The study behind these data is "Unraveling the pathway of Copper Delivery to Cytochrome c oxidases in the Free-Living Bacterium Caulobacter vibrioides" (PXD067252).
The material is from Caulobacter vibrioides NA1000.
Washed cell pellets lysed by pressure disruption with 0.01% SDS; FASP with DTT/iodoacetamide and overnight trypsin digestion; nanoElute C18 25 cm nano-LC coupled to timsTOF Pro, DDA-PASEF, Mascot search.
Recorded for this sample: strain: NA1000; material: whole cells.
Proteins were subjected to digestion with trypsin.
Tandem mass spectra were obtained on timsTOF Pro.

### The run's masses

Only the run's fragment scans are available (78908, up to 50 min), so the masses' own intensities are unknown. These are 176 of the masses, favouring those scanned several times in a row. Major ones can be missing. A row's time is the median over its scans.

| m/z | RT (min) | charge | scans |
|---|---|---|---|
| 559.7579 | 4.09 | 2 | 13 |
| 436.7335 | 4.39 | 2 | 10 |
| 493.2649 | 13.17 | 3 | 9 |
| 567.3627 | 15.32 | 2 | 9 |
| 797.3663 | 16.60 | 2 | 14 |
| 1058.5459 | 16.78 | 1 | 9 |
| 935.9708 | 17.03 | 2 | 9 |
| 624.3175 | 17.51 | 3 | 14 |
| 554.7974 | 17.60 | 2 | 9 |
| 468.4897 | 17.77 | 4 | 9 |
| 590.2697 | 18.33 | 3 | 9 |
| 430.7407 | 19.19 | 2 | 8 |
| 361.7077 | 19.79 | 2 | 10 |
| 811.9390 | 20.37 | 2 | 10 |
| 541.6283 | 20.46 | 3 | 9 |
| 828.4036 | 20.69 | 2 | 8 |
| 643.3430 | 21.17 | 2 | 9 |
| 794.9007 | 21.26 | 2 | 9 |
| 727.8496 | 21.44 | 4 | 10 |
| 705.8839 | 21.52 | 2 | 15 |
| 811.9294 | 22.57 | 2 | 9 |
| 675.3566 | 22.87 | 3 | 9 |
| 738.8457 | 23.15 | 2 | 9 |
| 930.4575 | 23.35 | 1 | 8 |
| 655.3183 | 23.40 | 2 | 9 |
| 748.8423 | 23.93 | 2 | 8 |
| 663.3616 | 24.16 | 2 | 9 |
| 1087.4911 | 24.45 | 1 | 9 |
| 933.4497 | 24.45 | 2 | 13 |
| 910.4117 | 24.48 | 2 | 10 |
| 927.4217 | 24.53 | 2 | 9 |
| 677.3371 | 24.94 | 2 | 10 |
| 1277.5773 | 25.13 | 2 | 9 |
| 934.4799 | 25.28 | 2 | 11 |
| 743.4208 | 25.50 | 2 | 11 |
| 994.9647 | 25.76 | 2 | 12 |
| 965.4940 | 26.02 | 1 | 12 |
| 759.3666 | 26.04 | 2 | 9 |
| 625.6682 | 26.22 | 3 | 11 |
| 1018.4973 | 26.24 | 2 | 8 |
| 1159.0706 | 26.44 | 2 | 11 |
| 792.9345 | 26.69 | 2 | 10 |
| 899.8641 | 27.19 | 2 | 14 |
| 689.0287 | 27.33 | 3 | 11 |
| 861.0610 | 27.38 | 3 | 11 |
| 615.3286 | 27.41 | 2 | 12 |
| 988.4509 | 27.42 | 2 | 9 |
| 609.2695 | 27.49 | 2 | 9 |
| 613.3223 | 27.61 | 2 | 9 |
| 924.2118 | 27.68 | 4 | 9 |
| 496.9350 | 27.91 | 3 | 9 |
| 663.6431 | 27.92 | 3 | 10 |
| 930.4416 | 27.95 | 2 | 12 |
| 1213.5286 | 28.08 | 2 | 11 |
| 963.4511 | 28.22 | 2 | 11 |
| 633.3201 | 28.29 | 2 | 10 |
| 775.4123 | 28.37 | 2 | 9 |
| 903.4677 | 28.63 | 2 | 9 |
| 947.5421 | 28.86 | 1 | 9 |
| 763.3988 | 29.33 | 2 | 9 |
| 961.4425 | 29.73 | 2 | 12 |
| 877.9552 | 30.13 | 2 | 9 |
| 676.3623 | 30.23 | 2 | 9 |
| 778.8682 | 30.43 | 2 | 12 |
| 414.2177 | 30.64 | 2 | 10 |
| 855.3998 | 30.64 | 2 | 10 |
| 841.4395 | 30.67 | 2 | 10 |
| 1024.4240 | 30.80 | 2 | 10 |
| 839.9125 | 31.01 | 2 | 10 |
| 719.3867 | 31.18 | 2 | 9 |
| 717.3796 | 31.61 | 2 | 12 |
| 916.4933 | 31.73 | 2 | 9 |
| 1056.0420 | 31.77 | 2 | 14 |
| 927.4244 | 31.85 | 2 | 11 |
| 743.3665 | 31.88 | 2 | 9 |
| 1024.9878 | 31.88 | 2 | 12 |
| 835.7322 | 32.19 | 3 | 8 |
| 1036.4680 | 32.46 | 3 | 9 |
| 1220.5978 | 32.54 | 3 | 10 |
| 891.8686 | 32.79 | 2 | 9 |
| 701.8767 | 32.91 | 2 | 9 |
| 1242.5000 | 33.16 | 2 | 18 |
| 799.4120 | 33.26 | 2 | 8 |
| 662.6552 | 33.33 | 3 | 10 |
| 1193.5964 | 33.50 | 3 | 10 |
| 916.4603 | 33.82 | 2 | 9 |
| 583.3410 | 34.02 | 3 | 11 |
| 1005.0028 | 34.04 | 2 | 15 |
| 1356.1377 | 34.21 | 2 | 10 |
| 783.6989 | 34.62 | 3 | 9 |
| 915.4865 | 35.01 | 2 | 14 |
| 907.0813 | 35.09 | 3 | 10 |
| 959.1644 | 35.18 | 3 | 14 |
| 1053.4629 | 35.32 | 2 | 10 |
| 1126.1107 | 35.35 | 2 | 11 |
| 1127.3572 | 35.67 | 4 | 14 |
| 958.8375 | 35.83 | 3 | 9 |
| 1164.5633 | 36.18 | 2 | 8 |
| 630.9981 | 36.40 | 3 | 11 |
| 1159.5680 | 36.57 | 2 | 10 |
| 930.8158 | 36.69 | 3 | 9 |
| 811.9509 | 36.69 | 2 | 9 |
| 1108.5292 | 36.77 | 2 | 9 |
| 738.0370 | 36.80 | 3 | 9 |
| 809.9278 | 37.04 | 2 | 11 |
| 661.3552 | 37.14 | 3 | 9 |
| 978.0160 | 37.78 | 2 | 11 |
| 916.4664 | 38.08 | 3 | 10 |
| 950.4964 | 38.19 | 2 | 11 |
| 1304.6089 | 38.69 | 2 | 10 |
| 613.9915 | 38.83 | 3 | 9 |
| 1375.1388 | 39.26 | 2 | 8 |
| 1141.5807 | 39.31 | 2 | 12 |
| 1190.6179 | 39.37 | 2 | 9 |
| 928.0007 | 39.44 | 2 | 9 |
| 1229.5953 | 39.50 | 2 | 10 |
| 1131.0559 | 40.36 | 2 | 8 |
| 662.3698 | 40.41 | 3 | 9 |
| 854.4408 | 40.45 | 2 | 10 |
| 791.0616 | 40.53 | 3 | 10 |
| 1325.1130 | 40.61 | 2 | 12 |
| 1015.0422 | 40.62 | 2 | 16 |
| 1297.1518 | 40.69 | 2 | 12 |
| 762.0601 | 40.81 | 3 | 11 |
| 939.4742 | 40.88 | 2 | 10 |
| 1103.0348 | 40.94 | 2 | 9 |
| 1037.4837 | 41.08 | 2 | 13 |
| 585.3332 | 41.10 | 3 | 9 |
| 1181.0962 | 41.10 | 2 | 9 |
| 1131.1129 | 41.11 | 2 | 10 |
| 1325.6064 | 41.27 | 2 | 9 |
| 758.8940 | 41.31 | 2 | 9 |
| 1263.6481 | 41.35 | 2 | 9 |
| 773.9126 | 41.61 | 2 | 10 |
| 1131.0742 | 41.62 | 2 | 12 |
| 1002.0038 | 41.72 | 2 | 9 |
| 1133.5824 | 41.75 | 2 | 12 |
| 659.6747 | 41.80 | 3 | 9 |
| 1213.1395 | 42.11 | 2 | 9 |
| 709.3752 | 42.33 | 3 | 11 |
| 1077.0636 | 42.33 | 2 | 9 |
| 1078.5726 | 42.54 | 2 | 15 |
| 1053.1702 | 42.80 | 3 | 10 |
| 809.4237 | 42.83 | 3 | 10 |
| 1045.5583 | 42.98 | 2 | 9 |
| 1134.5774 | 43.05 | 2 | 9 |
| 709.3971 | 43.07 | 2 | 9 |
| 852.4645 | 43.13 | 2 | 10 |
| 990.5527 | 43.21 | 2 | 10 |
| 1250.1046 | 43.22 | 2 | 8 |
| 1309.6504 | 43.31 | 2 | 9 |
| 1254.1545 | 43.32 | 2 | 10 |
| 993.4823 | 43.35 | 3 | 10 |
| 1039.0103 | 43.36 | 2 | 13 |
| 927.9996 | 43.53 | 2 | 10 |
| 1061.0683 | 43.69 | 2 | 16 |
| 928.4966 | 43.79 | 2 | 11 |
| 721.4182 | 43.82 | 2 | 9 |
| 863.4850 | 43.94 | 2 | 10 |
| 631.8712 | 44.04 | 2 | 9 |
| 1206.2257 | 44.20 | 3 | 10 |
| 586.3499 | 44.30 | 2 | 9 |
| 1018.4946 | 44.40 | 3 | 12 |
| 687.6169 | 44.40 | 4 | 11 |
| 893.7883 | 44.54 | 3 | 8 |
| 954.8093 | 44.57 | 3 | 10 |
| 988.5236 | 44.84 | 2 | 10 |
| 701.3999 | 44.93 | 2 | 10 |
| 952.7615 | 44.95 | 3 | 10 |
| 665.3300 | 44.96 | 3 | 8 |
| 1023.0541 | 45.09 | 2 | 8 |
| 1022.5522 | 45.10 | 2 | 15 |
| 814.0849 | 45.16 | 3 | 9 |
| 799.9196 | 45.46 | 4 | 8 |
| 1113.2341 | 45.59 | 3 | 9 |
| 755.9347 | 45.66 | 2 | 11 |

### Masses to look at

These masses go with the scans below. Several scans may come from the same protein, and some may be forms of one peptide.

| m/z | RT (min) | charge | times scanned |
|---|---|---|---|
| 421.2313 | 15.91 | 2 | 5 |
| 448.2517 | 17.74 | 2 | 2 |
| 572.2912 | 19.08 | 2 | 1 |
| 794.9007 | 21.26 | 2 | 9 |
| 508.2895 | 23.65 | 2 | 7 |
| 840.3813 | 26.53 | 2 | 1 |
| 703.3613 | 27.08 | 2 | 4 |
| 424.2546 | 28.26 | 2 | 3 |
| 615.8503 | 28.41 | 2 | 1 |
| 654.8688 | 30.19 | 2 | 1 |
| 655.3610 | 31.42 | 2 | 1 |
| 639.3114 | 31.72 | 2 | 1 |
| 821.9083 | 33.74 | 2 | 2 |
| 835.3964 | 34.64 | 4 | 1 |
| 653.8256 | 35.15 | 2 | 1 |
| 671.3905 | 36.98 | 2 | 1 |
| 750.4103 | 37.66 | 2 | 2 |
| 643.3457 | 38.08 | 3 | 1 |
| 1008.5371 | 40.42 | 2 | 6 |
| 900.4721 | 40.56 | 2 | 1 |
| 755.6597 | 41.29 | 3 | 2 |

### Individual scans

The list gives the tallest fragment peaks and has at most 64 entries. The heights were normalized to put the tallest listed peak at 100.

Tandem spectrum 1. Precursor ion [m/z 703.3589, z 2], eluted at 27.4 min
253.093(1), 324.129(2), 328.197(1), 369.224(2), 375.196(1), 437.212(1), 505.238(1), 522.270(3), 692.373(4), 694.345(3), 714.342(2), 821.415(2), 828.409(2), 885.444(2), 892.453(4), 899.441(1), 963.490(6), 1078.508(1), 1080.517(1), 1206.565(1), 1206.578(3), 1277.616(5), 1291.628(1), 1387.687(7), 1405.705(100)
Candidate: KAGADAAEAVFAER
Probability correct: 99%
Protein: Zn-dependent protease family protein (CCNA_00311, A0A0H3C495)
Peak identities: b4 = 328.197, y3 = 375.196, y4-NH3 = 505.238, y4 = 522.270, y6 = 692.373, prec-H2O++ = 694.345, b8 = 714.342, y7 = 821.415, y8 = 892.453, y9 = 963.490, y10 = 1078.508, y12 = 1206.578, y13 = 1277.616, prec = 1405.705
Likely also present: DHALAAC(+57.02)GLEPPR, 2+, precursor 703.85. Ions: b2 = 253.093, b3 = 324.129, y3 = 369.224, b4 = 437.212, y7 = 828.409, y8 = 899.441

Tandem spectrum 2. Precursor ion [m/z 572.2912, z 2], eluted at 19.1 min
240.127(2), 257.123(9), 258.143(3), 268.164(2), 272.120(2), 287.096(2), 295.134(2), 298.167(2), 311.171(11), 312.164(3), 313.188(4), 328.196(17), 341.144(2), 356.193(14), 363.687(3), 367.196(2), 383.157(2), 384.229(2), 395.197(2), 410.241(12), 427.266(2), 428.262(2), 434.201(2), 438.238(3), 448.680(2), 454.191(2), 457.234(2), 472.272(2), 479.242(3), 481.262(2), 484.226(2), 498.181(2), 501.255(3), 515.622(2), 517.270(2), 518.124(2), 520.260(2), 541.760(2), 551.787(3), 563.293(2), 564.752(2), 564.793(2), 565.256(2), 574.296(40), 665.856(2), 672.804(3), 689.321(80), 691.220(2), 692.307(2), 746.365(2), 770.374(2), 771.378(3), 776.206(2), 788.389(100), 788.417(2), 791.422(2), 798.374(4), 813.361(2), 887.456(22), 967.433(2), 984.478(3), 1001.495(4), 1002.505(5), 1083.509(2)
Candidate: AANVVDGNVER
Probability correct: 99%
Protein: Adenine DNA glycosylase (CCNA_00381, A0A0H3C6P6)
Peak identities: b3 = 257.123, internal-DGN = 287.096, internal-NVV = 313.188, a4 = 328.196, b4 = 356.193, b5-NH3 = 438.238, y9++ = 501.255, y4 = 517.270, prec-H2O++ = 563.293, y5 = 574.296, y6 = 689.321, y7-H2O = 770.374, y7 = 788.389, y8 = 887.456, y9-NH3 = 984.478, y9 = 1001.495

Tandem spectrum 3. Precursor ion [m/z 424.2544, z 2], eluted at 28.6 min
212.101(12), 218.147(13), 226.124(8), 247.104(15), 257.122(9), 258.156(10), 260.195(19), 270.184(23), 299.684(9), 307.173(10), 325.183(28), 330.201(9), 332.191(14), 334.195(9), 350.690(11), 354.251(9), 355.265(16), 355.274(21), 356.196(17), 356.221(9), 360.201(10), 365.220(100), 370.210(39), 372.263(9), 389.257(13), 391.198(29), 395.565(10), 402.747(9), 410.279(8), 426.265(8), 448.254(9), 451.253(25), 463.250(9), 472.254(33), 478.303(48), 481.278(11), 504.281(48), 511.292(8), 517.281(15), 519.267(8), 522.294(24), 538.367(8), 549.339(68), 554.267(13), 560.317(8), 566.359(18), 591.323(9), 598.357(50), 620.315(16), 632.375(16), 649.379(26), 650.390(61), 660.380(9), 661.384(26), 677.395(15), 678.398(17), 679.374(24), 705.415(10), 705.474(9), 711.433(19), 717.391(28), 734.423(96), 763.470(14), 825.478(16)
Candidate: LGQAIFAK
Probability correct: 99%
Protein: Zn-dependent protease family protein (CCNA_00311, A0A0H3C495)
Peak identities: y2 = 218.147, internal-GQA = 257.122, y3 = 365.220, b4 = 370.210, y4 = 478.303, y5 = 549.339, y6-NH3 = 660.380, y6 = 677.395, y7-NH3 = 717.391, y7 = 734.423

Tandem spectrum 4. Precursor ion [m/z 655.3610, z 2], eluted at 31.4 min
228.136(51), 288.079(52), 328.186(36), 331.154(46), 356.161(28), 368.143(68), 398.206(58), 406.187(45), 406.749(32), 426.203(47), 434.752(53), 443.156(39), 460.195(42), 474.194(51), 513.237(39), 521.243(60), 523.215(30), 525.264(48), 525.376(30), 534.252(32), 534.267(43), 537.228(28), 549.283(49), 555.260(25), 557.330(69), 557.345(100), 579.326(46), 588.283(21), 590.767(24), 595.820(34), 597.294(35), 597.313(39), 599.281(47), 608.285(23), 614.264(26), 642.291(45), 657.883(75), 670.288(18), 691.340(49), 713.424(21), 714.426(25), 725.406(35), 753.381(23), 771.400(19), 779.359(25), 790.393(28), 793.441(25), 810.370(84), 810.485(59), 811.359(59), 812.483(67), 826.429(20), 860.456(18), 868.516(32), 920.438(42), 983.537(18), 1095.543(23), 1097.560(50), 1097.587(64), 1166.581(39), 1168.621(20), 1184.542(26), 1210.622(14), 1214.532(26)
Candidate: VIDN(+0.98)GPGVPATLR
Probability correct: 90%
Protein: histidine kinase (CCNA_01814, A0A0H3C7H1)
Peak identities: b3 = 328.186, y11++ = 549.283, y5 = 557.345, b6 = 597.294, y12-NH3++ = 597.313, y7 = 713.424, b8 = 753.381, y8-NH3 = 793.441, y8 = 810.485, y11 = 1097.560, y12 = 1210.622

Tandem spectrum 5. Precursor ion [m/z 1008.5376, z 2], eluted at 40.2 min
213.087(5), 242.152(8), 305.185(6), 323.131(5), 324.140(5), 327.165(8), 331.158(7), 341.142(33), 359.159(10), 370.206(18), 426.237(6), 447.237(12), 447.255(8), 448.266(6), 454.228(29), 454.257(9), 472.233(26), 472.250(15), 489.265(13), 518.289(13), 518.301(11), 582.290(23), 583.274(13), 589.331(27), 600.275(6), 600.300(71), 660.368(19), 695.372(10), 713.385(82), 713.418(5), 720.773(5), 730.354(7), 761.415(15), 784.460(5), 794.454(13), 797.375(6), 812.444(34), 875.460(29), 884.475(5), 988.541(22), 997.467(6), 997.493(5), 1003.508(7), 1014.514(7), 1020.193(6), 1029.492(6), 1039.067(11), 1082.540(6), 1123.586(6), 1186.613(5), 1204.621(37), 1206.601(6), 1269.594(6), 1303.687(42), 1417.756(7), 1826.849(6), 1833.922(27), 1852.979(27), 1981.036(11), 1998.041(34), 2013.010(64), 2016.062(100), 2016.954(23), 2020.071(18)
Candidate: no reliable match
A peptide near this m/z would explain some peaks: QTQLQIVDTLNTAAAAAGTK, 2+, precursor 1008.05. Ions: y5 = 447.255, y7 = 589.331, y8 = 660.368, y9 = 761.415, y10 = 875.460, y11 = 988.541, y13 = 1204.621, y14 = 1303.687

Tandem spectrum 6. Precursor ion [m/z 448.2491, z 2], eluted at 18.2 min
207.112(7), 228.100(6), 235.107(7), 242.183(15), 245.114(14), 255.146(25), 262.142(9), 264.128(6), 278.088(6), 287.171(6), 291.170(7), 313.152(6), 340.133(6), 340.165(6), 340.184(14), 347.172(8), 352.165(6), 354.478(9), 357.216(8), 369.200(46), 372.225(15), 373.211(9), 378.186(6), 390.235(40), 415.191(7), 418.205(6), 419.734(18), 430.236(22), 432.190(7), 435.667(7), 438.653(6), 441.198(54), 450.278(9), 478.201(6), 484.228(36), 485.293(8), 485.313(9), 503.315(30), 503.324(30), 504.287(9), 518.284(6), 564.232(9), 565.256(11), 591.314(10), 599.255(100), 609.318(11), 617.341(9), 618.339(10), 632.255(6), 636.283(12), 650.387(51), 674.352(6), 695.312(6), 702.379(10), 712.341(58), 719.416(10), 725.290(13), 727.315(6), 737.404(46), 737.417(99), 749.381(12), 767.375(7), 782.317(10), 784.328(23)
Candidate: GTSFLKDK
Probability correct: 99%
Protein: Zn-dependent protease family protein (CCNA_00311, A0A0H3C495)
Peak identities: b3-H2O = 228.100, y2-NH3 = 245.114, y2 = 262.142, y3-H2O = 372.225, y3-NH3 = 373.211, y3 = 390.235, y7++ = 419.734, y4-H2O = 485.313, y4 = 503.315, b6-NH3 = 617.341, y5 = 650.387, y6-H2O = 719.416, y6 = 737.417, b7 = 749.381

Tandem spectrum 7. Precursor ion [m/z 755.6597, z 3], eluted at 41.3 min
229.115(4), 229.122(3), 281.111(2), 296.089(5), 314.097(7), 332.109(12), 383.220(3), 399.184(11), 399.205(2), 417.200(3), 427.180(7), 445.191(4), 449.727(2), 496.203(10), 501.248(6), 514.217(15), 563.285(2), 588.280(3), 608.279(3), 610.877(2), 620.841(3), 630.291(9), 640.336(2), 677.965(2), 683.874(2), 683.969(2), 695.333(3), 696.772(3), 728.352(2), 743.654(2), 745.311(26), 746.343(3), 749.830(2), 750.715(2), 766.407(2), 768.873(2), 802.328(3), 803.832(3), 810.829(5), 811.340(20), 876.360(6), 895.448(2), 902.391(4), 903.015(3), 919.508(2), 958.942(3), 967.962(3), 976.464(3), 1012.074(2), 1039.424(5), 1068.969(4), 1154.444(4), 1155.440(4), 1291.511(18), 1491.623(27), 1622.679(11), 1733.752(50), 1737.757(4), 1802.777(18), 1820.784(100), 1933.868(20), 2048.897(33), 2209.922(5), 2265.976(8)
Candidate: ESDLSLESIHDYMDEYYR
Probability correct: 99%
Protein: Protein tyrosine phosphatase (CCNA_03050, A0A0H3CC46)
Peak identities: b3-H2O = 314.097, b3 = 332.109, a4 = 417.200, b4-H2O = 427.180, b4 = 445.191, y3 = 501.248, b5-H2O = 514.217, y4 = 630.291, y5 = 745.311, y12-NH3++ = 802.328, y12++ = 810.829, y6 = 876.360, y14-NH3++ = 902.391, y7 = 1039.424, y8 = 1154.444, y8 isotope = 1155.440, y9 = 1291.511, y11 = 1491.623, y13 = 1733.752, y14-H2O = 1802.777, y14 = 1820.784, y15 = 1933.868, y16 = 2048.897

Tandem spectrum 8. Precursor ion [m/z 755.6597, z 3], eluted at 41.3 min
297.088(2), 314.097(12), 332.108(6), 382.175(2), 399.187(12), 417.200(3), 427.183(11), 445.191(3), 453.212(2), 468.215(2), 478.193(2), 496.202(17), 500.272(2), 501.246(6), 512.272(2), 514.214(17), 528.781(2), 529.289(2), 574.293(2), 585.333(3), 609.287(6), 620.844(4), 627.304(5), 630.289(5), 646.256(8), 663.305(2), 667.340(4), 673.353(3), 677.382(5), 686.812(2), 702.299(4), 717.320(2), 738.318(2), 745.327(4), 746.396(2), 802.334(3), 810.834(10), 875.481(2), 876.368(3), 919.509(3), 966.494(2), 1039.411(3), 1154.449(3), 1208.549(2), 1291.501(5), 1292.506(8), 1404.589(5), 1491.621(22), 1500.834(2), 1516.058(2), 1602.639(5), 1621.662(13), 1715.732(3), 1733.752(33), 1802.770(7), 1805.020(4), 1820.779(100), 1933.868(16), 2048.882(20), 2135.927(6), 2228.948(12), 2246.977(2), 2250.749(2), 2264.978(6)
Same precursor as scan 7 and at about the same time. The peaks in common include scan 7's y8, y9, y11, y12++, y13, y14, y15 and y16.
Candidate: ESDLSLESIHDYMDEYYR
Probability correct: 99%
Protein: Protein tyrosine phosphatase (CCNA_03050, A0A0H3CC46)
Peak identities: b3-H2O = 314.097, b3 = 332.108, a4 = 417.200, b4-H2O = 427.183, b4 = 445.191, internal-SIHD = 453.212, y3 = 501.246, b5-H2O = 514.214, b6-H2O = 627.304, y4 = 630.289, y9++ = 646.256, y5 = 745.327, y12-NH3++ = 802.334, y12++ = 810.834, y6 = 876.368, y7 = 1039.411, y8 = 1154.449, b11-H2O = 1208.549, y9 = 1291.501, y10 = 1404.589, y11 = 1491.621, y12-H2O = 1602.639, y13-H2O = 1715.732, y13 = 1733.752, y14-H2O = 1802.770, y14 = 1820.779, y15 = 1933.868, y16 = 2048.882, y17 = 2135.927, prec = 2264.978

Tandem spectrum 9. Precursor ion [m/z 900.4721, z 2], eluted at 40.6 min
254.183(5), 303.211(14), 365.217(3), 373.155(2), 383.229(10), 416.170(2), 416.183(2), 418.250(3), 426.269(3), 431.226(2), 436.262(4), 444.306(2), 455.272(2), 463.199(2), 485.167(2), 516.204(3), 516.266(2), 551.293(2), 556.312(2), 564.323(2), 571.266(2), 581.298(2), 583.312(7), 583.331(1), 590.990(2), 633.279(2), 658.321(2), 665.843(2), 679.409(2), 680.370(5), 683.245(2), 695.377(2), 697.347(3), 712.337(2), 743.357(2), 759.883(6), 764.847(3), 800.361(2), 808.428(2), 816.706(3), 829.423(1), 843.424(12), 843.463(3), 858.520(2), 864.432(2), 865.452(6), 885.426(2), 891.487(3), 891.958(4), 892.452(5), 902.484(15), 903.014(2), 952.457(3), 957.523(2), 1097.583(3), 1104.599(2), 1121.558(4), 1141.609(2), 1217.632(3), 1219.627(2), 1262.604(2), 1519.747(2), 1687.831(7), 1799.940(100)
Candidate: APITAENFLYYVDKR
Probability correct: 98%
Protein: peptidylprolyl isomerase (CCNA_01030, A0A0H3C5B3)
Peak identities: a3 = 254.183, y2 = 303.211, b4-H2O = 365.217, b4 = 383.229, b5-H2O = 436.262, b6 = 583.312, y5 = 680.370, b7 = 697.347, y12++ = 759.883, y6 = 843.424, prec-NH3++ = 891.958, b9 = 957.523, y9 = 1217.632, prec = 1799.940

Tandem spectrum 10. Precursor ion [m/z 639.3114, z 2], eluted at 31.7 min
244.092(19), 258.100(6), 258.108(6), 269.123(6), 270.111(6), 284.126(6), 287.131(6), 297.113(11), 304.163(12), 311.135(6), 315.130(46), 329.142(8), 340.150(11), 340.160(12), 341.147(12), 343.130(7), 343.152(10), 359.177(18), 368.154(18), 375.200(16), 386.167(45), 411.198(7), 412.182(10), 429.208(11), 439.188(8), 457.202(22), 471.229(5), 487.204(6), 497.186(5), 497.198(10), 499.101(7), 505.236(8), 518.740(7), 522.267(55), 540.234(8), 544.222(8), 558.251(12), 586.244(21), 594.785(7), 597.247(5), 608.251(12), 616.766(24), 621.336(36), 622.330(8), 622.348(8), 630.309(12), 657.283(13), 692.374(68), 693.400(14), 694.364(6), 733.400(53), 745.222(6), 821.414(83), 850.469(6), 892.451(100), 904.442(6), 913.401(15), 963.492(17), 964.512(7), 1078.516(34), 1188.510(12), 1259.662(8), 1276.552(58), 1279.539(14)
Compared with scan 1, the neutral mass is about 128.09 Da lighter. Shared peaks include scan 1's y3, y4, y6, y7, y8, y9 and y10. Moved by the same mass: scan 1's b8 to 586.244 (b7 here).
Candidate: AGADAAEAVFAER
Probability correct: 99%
Protein: Zn-dependent protease family protein (CCNA_00311, A0A0H3C495)
Peak identities: internal-GAD = 244.092, internal-ADA = 258.108, y2 = 304.163, b4 = 315.130, b5-H2O = 368.154, y3 = 375.200, b5 = 386.167, a6 = 429.208, b6 = 457.202, y4-NH3 = 505.236, y4 = 522.267, a7 = 558.251, b7 = 586.244, y12-H2O++ = 594.785, y5 = 621.336, prec-H2O++ = 630.309, b8 = 657.283, y6 = 692.374, y7 = 821.414, y8 = 892.451, y9 = 963.492, y10 = 1078.516

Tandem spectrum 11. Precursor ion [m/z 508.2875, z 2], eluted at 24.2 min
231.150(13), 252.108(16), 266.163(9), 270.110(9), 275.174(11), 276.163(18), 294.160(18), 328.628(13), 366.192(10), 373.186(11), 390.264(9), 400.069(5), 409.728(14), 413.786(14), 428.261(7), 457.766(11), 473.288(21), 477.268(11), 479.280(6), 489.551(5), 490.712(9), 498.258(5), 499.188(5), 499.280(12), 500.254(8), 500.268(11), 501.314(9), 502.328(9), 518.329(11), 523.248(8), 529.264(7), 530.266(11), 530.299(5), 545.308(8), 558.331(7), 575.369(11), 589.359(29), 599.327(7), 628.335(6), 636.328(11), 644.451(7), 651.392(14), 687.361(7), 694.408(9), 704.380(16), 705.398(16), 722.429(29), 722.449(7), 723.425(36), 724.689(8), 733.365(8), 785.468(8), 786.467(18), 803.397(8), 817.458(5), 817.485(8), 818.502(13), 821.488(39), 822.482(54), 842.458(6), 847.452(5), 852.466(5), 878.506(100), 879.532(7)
Candidate: HGVAYVLTR
Probability correct: 99%
Protein: Adenine DNA glycosylase (CCNA_00381, A0A0H3C6P6)
Peak identities: a3 = 266.163, y2 = 276.163, b3 = 294.160, prec-H2O++ = 499.280, y5 = 651.392, y6-NH3 = 705.398, y6 = 722.429, y7 = 821.488, y8 = 878.506

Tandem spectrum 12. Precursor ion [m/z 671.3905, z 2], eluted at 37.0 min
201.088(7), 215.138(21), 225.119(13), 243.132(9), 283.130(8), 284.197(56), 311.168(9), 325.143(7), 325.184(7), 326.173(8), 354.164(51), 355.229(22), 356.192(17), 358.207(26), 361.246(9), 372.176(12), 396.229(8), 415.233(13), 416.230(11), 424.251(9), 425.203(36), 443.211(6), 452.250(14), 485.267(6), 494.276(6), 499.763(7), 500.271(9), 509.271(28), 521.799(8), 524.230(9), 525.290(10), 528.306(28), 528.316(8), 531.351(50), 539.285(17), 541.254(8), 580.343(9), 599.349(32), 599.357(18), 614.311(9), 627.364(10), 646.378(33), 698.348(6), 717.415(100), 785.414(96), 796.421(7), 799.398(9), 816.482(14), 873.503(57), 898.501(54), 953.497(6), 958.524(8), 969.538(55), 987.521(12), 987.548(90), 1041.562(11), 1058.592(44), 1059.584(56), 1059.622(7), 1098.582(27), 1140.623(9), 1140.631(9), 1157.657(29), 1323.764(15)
Candidate: ALVANGVADGLTLK
Probability correct: 99%
Protein: histidine kinase (CCNA_01814, A0A0H3C7H1)
Peak identities: internal-LT = 215.138, b3 = 284.197, b4 = 355.229, y3 = 361.246, b5-NH3 = 452.250, y10-H2O++ = 485.267, y10++ = 494.276, b6-NH3 = 509.271, y5 = 531.351, y13-NH3++ = 627.364, y6 = 646.378, y7 = 717.415, y8 = 816.482, y9 = 873.503, y10-H2O = 969.538, y10 = 987.548, y11-NH3 = 1041.562, y11 = 1058.592, y12-NH3 = 1140.623, y12 = 1157.657
Likely also present: ELEALDAALGNPK, 2+, precursor 670.86. Ions: b2 = 243.132, y3 = 358.207, b3 = 372.176, y4 = 415.233, b4 = 443.211, y5 = 528.316, y6 = 599.349, y8 = 785.414, y9 = 898.501, y11 = 1098.582

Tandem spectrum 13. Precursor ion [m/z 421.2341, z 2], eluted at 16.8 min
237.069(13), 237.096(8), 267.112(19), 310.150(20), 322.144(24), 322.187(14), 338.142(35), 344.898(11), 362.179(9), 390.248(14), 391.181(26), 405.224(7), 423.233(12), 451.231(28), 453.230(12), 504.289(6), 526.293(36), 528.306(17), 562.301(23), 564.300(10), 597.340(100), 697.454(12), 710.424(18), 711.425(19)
Candidate: MLAHEIK
Probability correct: 99%
Protein: histidine kinase (CCNA_01814, A0A0H3C7H1)
Peak identities: internal-LAH = 322.187, internal-LAHE = 451.231, b4 = 453.230, y4 = 526.293, y5 = 597.340, y6 = 710.424

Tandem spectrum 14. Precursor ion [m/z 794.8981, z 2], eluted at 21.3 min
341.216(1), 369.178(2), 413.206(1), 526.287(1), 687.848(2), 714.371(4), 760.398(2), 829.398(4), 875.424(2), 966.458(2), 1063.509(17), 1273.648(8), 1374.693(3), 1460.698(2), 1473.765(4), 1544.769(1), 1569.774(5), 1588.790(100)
Candidate: unknown

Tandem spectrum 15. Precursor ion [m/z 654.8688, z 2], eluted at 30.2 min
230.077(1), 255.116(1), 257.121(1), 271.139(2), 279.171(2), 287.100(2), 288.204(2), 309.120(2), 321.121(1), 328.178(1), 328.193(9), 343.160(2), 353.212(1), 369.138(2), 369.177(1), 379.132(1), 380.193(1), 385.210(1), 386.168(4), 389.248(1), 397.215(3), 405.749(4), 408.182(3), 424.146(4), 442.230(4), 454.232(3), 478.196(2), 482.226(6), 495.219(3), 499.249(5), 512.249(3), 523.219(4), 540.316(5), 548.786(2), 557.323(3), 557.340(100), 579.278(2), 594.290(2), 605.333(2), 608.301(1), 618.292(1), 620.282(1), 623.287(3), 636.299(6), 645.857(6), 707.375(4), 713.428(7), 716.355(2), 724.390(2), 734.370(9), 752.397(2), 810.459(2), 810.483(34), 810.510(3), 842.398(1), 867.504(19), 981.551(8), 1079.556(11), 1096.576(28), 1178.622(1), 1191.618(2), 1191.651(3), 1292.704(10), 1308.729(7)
Against scan 4, the neutral mass is about 0.98 Da lighter. Shared peaks include scan 4's b3, y5, y7 and y8. Moved by the same mass, divided by the ion's charge: that scan's b8 to 752.397, y11 to 1096.576, y11++ to 548.786.
Candidate: VIDNGPGVPATLR
Probability correct: 99%
Protein: histidine kinase (CCNA_01814, A0A0H3C7H1)
Peak identities: internal-DN = 230.077, internal-DNG = 287.100, y2 = 288.204, b3 = 328.193, internal-IDN = 343.160, y3 = 389.248, y8++ = 405.749, b4 = 442.230, b5-NH3 = 482.226, b5 = 499.249, y5-NH3 = 540.316, y11++ = 548.786, y5 = 557.340, b6-NH3 = 579.278, y12++ = 605.333, b7-NH3 = 636.299, prec-H2O++ = 645.857, y7 = 713.428, b8-H2O = 734.370, b8 = 752.397, y8 = 810.483, y9 = 867.504, y10 = 981.551, y11-NH3 = 1079.556, y11 = 1096.576, y12-H2O = 1191.651, prec = 1308.729

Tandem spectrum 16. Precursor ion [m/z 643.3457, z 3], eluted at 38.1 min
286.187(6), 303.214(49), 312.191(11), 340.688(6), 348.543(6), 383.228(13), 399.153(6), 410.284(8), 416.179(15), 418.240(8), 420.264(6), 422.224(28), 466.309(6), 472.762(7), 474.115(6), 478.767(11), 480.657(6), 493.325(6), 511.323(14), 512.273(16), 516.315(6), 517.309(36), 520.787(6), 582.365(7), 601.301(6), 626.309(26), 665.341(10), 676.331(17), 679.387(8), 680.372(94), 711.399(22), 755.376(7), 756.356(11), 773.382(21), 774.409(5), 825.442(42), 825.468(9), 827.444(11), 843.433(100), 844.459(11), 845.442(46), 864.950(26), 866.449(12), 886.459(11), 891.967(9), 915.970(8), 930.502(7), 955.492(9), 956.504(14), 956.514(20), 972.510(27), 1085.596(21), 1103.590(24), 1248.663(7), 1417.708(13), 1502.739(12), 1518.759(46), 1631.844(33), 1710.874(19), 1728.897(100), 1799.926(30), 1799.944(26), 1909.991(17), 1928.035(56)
Compared with scan 9, the neutral mass is about 128.09 Da heavier. The peaks in common include scan 9's y2, y5 and y6. Shifted by that mass: scan 9's b4 to 511.323 (b5 here), b6 to 711.399 (b7 here), b7 to 825.442 (b8 here), b9 to 1085.596 (b10 here).
Candidate: KAPITAENFLYYVDKR
Probability correct: 99%
Protein: peptidylprolyl isomerase (CCNA_01030, A0A0H3C5B3)
Peak identities: y2-NH3 = 286.187, y2 = 303.214, internal-PIT = 312.191, y5++ = 340.688, internal-APIT = 383.228, internal-TAEN = 416.179, y3 = 418.240, y6++ = 422.224, y7++ = 478.767, b5 = 511.323, internal-PITAE = 512.273, y4 = 517.309, b6 = 582.365, internal-PITAEN = 626.309, y5 = 680.372, b7 = 711.399, b8 = 825.442, y6 = 843.433, y14++ = 864.950, y15-NH3++ = 891.967, b9-NH3 = 955.492, y7 = 956.514, b9 = 972.510, b10 = 1085.596, y8 = 1103.590, b11 = 1248.663, y11 = 1417.708, y12 = 1518.759, y13 = 1631.844, y14-H2O = 1710.874, y14 = 1728.897, y15 = 1799.926, prec = 1928.035

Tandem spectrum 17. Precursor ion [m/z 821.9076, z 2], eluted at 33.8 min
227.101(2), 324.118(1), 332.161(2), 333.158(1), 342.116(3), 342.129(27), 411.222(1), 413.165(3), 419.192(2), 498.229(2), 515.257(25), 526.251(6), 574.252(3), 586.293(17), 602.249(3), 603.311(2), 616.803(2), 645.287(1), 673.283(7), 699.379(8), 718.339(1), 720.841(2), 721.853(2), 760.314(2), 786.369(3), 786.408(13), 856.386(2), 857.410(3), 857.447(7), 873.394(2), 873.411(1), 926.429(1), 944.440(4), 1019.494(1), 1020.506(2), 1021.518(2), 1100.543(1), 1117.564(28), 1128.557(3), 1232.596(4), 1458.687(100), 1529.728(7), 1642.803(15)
Candidate: LAPEDPYASLAPQDR
Probability correct: 99%
Protein: Zn-dependent protease family protein (CCNA_00311, A0A0H3C495)
Peak identities: internal-PE = 227.101, internal-PED-H2O = 324.118, internal-PYA = 332.161, internal-PED = 342.129, b4 = 411.222, internal-APED = 413.165, internal-PYAS = 419.192, y4-NH3 = 498.229, y4 = 515.257, b5 = 526.251, y5 = 586.293, internal-PEDPY = 602.249, internal-PYASLA = 603.311, y11++ = 616.803, internal-PEDPYA = 673.283, y6 = 699.379, y13-H2O++ = 720.841, b7 = 786.369, y7 = 786.408, b8 = 857.410, y8 = 857.447, b9-H2O = 926.429, b9 = 944.440, y9 = 1020.506, y9 isotope = 1021.518, y10-NH3 = 1100.543, y10 = 1117.564, b11 = 1128.557, y11 = 1232.596, y13 = 1458.687, y14 = 1529.728, prec = 1642.803

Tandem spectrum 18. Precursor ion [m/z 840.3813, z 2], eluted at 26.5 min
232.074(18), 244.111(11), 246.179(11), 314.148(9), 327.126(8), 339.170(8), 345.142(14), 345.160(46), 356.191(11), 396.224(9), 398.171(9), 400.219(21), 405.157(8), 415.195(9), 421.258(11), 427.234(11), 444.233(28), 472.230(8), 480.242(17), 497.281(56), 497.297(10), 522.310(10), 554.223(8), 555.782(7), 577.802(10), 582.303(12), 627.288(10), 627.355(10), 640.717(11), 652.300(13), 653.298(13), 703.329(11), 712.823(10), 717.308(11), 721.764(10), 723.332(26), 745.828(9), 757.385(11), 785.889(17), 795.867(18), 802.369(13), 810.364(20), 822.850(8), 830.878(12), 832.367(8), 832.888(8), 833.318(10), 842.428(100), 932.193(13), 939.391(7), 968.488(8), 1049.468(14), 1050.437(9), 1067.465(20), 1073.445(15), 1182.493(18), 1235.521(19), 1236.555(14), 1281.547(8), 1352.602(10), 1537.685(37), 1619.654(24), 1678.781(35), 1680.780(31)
Candidate: AANAGLDQESAGDAFDK
Probability correct: 99%
Protein: Beta-glucosidase (CCNA_01019, A0A0H3C8F1)
Peak identities: internal-ANAG = 314.148, internal-QES = 345.142, internal-NAGL = 356.191, y4 = 480.242, y6 = 652.300, y7 = 723.332, y16-H2O++ = 795.867, y8 = 810.364, y10-H2O = 1049.468, y10-NH3 = 1050.437, y10 = 1067.465, y11 = 1182.493, y13 = 1352.602, y15 = 1537.685

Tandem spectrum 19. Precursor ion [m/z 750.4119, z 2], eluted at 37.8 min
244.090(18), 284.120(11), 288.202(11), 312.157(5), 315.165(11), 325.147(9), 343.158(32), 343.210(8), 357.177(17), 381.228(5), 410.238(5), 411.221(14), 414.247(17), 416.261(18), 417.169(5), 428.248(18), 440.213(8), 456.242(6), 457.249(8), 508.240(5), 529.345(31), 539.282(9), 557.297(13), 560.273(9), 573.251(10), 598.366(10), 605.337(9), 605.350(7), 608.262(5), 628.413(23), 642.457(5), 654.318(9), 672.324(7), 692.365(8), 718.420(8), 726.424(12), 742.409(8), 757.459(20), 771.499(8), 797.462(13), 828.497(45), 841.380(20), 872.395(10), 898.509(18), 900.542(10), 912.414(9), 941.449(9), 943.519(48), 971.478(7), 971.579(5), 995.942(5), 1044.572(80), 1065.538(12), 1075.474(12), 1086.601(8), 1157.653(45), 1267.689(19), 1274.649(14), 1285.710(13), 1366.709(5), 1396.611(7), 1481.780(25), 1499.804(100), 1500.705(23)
Candidate: ITQADAEEGIVLLK
Probability correct: 90%
Protein: Beta-glucosidase (CCNA_01019, A0A0H3C8F1)
Peak identities: y6 = 642.457, y7 = 771.499, y8 = 900.542, y9 = 971.579, y10 = 1086.601, y11 = 1157.653, y12-H2O = 1267.689, y12 = 1285.710
Likely also present: VNQLTDAEVLQIR, 2+, precursor 749.91. Ions: y2 = 288.202, y3 = 416.261, y4 = 529.345, y5 = 628.413, y6 = 757.459, y7 = 828.497, y8 = 943.519, y9 = 1044.572

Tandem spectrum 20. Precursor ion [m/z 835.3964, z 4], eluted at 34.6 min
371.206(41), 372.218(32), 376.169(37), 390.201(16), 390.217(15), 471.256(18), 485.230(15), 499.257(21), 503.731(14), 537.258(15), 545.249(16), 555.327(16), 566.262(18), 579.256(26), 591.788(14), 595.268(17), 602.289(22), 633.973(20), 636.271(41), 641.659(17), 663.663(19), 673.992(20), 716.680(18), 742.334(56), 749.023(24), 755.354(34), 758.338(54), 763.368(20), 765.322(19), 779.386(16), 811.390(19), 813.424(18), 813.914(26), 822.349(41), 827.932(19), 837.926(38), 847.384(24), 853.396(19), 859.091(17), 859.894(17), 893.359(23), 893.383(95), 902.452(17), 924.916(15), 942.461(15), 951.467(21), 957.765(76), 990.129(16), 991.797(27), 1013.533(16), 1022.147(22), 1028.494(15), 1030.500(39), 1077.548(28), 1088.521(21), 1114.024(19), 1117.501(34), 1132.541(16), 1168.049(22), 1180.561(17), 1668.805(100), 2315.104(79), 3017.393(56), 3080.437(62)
Candidate: WALVTSDGFHGAHAATGHSISASAIAGEGAGM(+15.99)ER
Probability correct: 60%
Protein: Zn-dependent protease family protein (CCNA_00311, A0A0H3C495), if the peptide is right
Peak identities: b3 = 371.206, y10++ = 503.731, y5 = 579.256, y6 = 636.271, y7 = 765.322, y8 = 822.349, y9 = 893.383, y10-CH4SO = 942.461, y31+++ = 990.129, b24-H2O = 2315.104, b32-H2O = 3017.393

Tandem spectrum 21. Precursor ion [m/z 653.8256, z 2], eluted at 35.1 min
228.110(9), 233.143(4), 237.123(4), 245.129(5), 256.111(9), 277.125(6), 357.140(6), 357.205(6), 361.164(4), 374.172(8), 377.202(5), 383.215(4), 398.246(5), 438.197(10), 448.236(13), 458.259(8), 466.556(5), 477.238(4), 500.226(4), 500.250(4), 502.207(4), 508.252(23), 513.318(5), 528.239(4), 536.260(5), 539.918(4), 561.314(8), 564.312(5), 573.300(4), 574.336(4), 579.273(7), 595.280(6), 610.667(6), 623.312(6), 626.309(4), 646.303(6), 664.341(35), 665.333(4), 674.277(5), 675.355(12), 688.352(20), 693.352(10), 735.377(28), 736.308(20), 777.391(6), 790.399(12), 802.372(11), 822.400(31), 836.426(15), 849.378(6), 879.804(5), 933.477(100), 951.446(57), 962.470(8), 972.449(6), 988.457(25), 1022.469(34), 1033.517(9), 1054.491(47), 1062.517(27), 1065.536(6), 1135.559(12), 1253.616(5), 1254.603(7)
Candidate: MIEPTAGVFEGR
Probability correct: 99%
Protein: Short-chain acyl-CoA hydrolase (CCNA_03342, A0A0H3CC32)
Peak identities: b2 = 245.129, b3 = 374.172, y4 = 508.252, internal-PTAGVF = 573.300, y6 = 664.341, y7 = 735.377, y8 = 836.426, y9 = 933.477, y10 = 1062.517

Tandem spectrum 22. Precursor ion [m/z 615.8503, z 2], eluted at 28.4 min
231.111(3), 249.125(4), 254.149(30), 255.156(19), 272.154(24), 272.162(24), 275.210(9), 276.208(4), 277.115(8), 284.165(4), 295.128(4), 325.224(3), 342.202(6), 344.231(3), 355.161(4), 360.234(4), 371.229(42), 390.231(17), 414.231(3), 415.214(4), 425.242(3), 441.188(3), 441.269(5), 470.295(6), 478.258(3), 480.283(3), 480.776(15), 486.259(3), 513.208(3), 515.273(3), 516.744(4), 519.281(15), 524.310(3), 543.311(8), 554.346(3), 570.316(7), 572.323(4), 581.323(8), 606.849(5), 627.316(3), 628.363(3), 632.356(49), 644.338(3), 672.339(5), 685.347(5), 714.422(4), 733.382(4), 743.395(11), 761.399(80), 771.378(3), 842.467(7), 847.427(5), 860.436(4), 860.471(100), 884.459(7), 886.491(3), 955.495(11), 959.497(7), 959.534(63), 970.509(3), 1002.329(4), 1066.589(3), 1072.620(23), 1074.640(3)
Candidate: GTIVVELEDKK
Probability correct: 99%
Protein: peptidylprolyl isomerase (CCNA_01030, A0A0H3C5B3)
Peak identities: b3-H2O = 254.149, b3 = 272.162, y2 = 275.210, internal-VEL = 342.202, b4 = 371.229, y3 = 390.231, internal-IVVE = 441.269, b5 = 470.295, y8++ = 480.283, y4 = 519.281, b6-H2O = 581.323, prec-H2O++ = 606.849, y5 = 632.356, y6-H2O = 743.395, y6 = 761.399, y7-H2O = 842.467, y7 = 860.471, y8 = 959.534, b10-H2O = 1066.589, y9 = 1072.620

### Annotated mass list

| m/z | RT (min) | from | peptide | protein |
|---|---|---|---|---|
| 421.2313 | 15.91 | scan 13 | MLAHEIK | histidine kinase (A0A0H3C7H1) |
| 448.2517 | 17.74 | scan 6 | GTSFLKDK | Zn-dependent protease family protein (A0A0H3C495) |
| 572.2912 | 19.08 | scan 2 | AANVVDGNVER | Adenine DNA glycosylase (A0A0H3C6P6) |
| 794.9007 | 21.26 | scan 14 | unknown | - |
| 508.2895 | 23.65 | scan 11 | HGVAYVLTR | Adenine DNA glycosylase (A0A0H3C6P6) |
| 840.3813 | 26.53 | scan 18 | AANAGLDQESAGDAFDK | Beta-glucosidase (A0A0H3C8F1) |
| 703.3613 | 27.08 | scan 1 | KAGADAAEAVFAER | Zn-dependent protease family protein (A0A0H3C495) |
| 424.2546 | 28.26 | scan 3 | LGQAIFAK | Zn-dependent protease family protein (A0A0H3C495) |
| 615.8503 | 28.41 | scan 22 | GTIVVELEDKK | peptidylprolyl isomerase (A0A0H3C5B3) |
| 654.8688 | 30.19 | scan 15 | VIDNGPGVPATLR | histidine kinase (A0A0H3C7H1) |
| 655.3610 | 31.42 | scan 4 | VIDN(+0.98)GPGVPATLR | histidine kinase (A0A0H3C7H1) |
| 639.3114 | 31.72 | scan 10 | AGADAAEAVFAER | Zn-dependent protease family protein (A0A0H3C495) |
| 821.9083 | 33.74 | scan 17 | LAPEDPYASLAPQDR | Zn-dependent protease family protein (A0A0H3C495) |
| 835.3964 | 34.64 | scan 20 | WALVTSDGFHGAHAATGHSISASAIAGEGAGM(+15.99)ER (uncertain) | Zn-dependent protease family protein (A0A0H3C495), if the peptide is right |
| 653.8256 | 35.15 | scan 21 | MIEPTAGVFEGR | Short-chain acyl-CoA hydrolase (A0A0H3CC32) |
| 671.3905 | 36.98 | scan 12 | ALVANGVADGLTLK | histidine kinase (A0A0H3C7H1) |
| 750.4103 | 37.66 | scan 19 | ITQADAEEGIVLLK | Beta-glucosidase (A0A0H3C8F1) |
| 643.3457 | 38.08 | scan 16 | KAPITAENFLYYVDKR | peptidylprolyl isomerase (A0A0H3C5B3) |
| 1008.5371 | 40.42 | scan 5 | unknown | - |
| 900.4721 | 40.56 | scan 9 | APITAENFLYYVDKR | peptidylprolyl isomerase (A0A0H3C5B3) |
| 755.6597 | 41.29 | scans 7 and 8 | ESDLSLESIHDYMDEYYR | Protein tyrosine phosphatase (A0A0H3CC46) |

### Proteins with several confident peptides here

- Scans 1, 3, 6, 10 and 17: 5 peptides of Zn-dependent protease family protein (CCNA_00311, A0A0H3C495). These scans cover residues 15-28, 87-101 and 257-272 of its 443 residues. Scan 20 may belong here too.
- Scans 2 and 11: 2 peptides of Adenine DNA glycosylase (CCNA_00381, A0A0H3C6P6). These scans cover residues 142-152 and 239-247 of its 349 residues.
- Scans 4, 12, 13 and 15: 3 peptides of histidine kinase (CCNA_01814, A0A0H3C7H1). These scans cover residues 143-149, 216-229 and 300-312 of its 373 residues.
- Scans 9, 16 and 22: 3 peptides of peptidylprolyl isomerase (CCNA_01030, A0A0H3C5B3). These scans cover residues 43-68 of its 205 residues.
- Scans 18 and 19: 2 peptides of Beta-glucosidase (CCNA_01019, A0A0H3C8F1). These scans cover residues 301-317 and 378-391 of its 758 residues.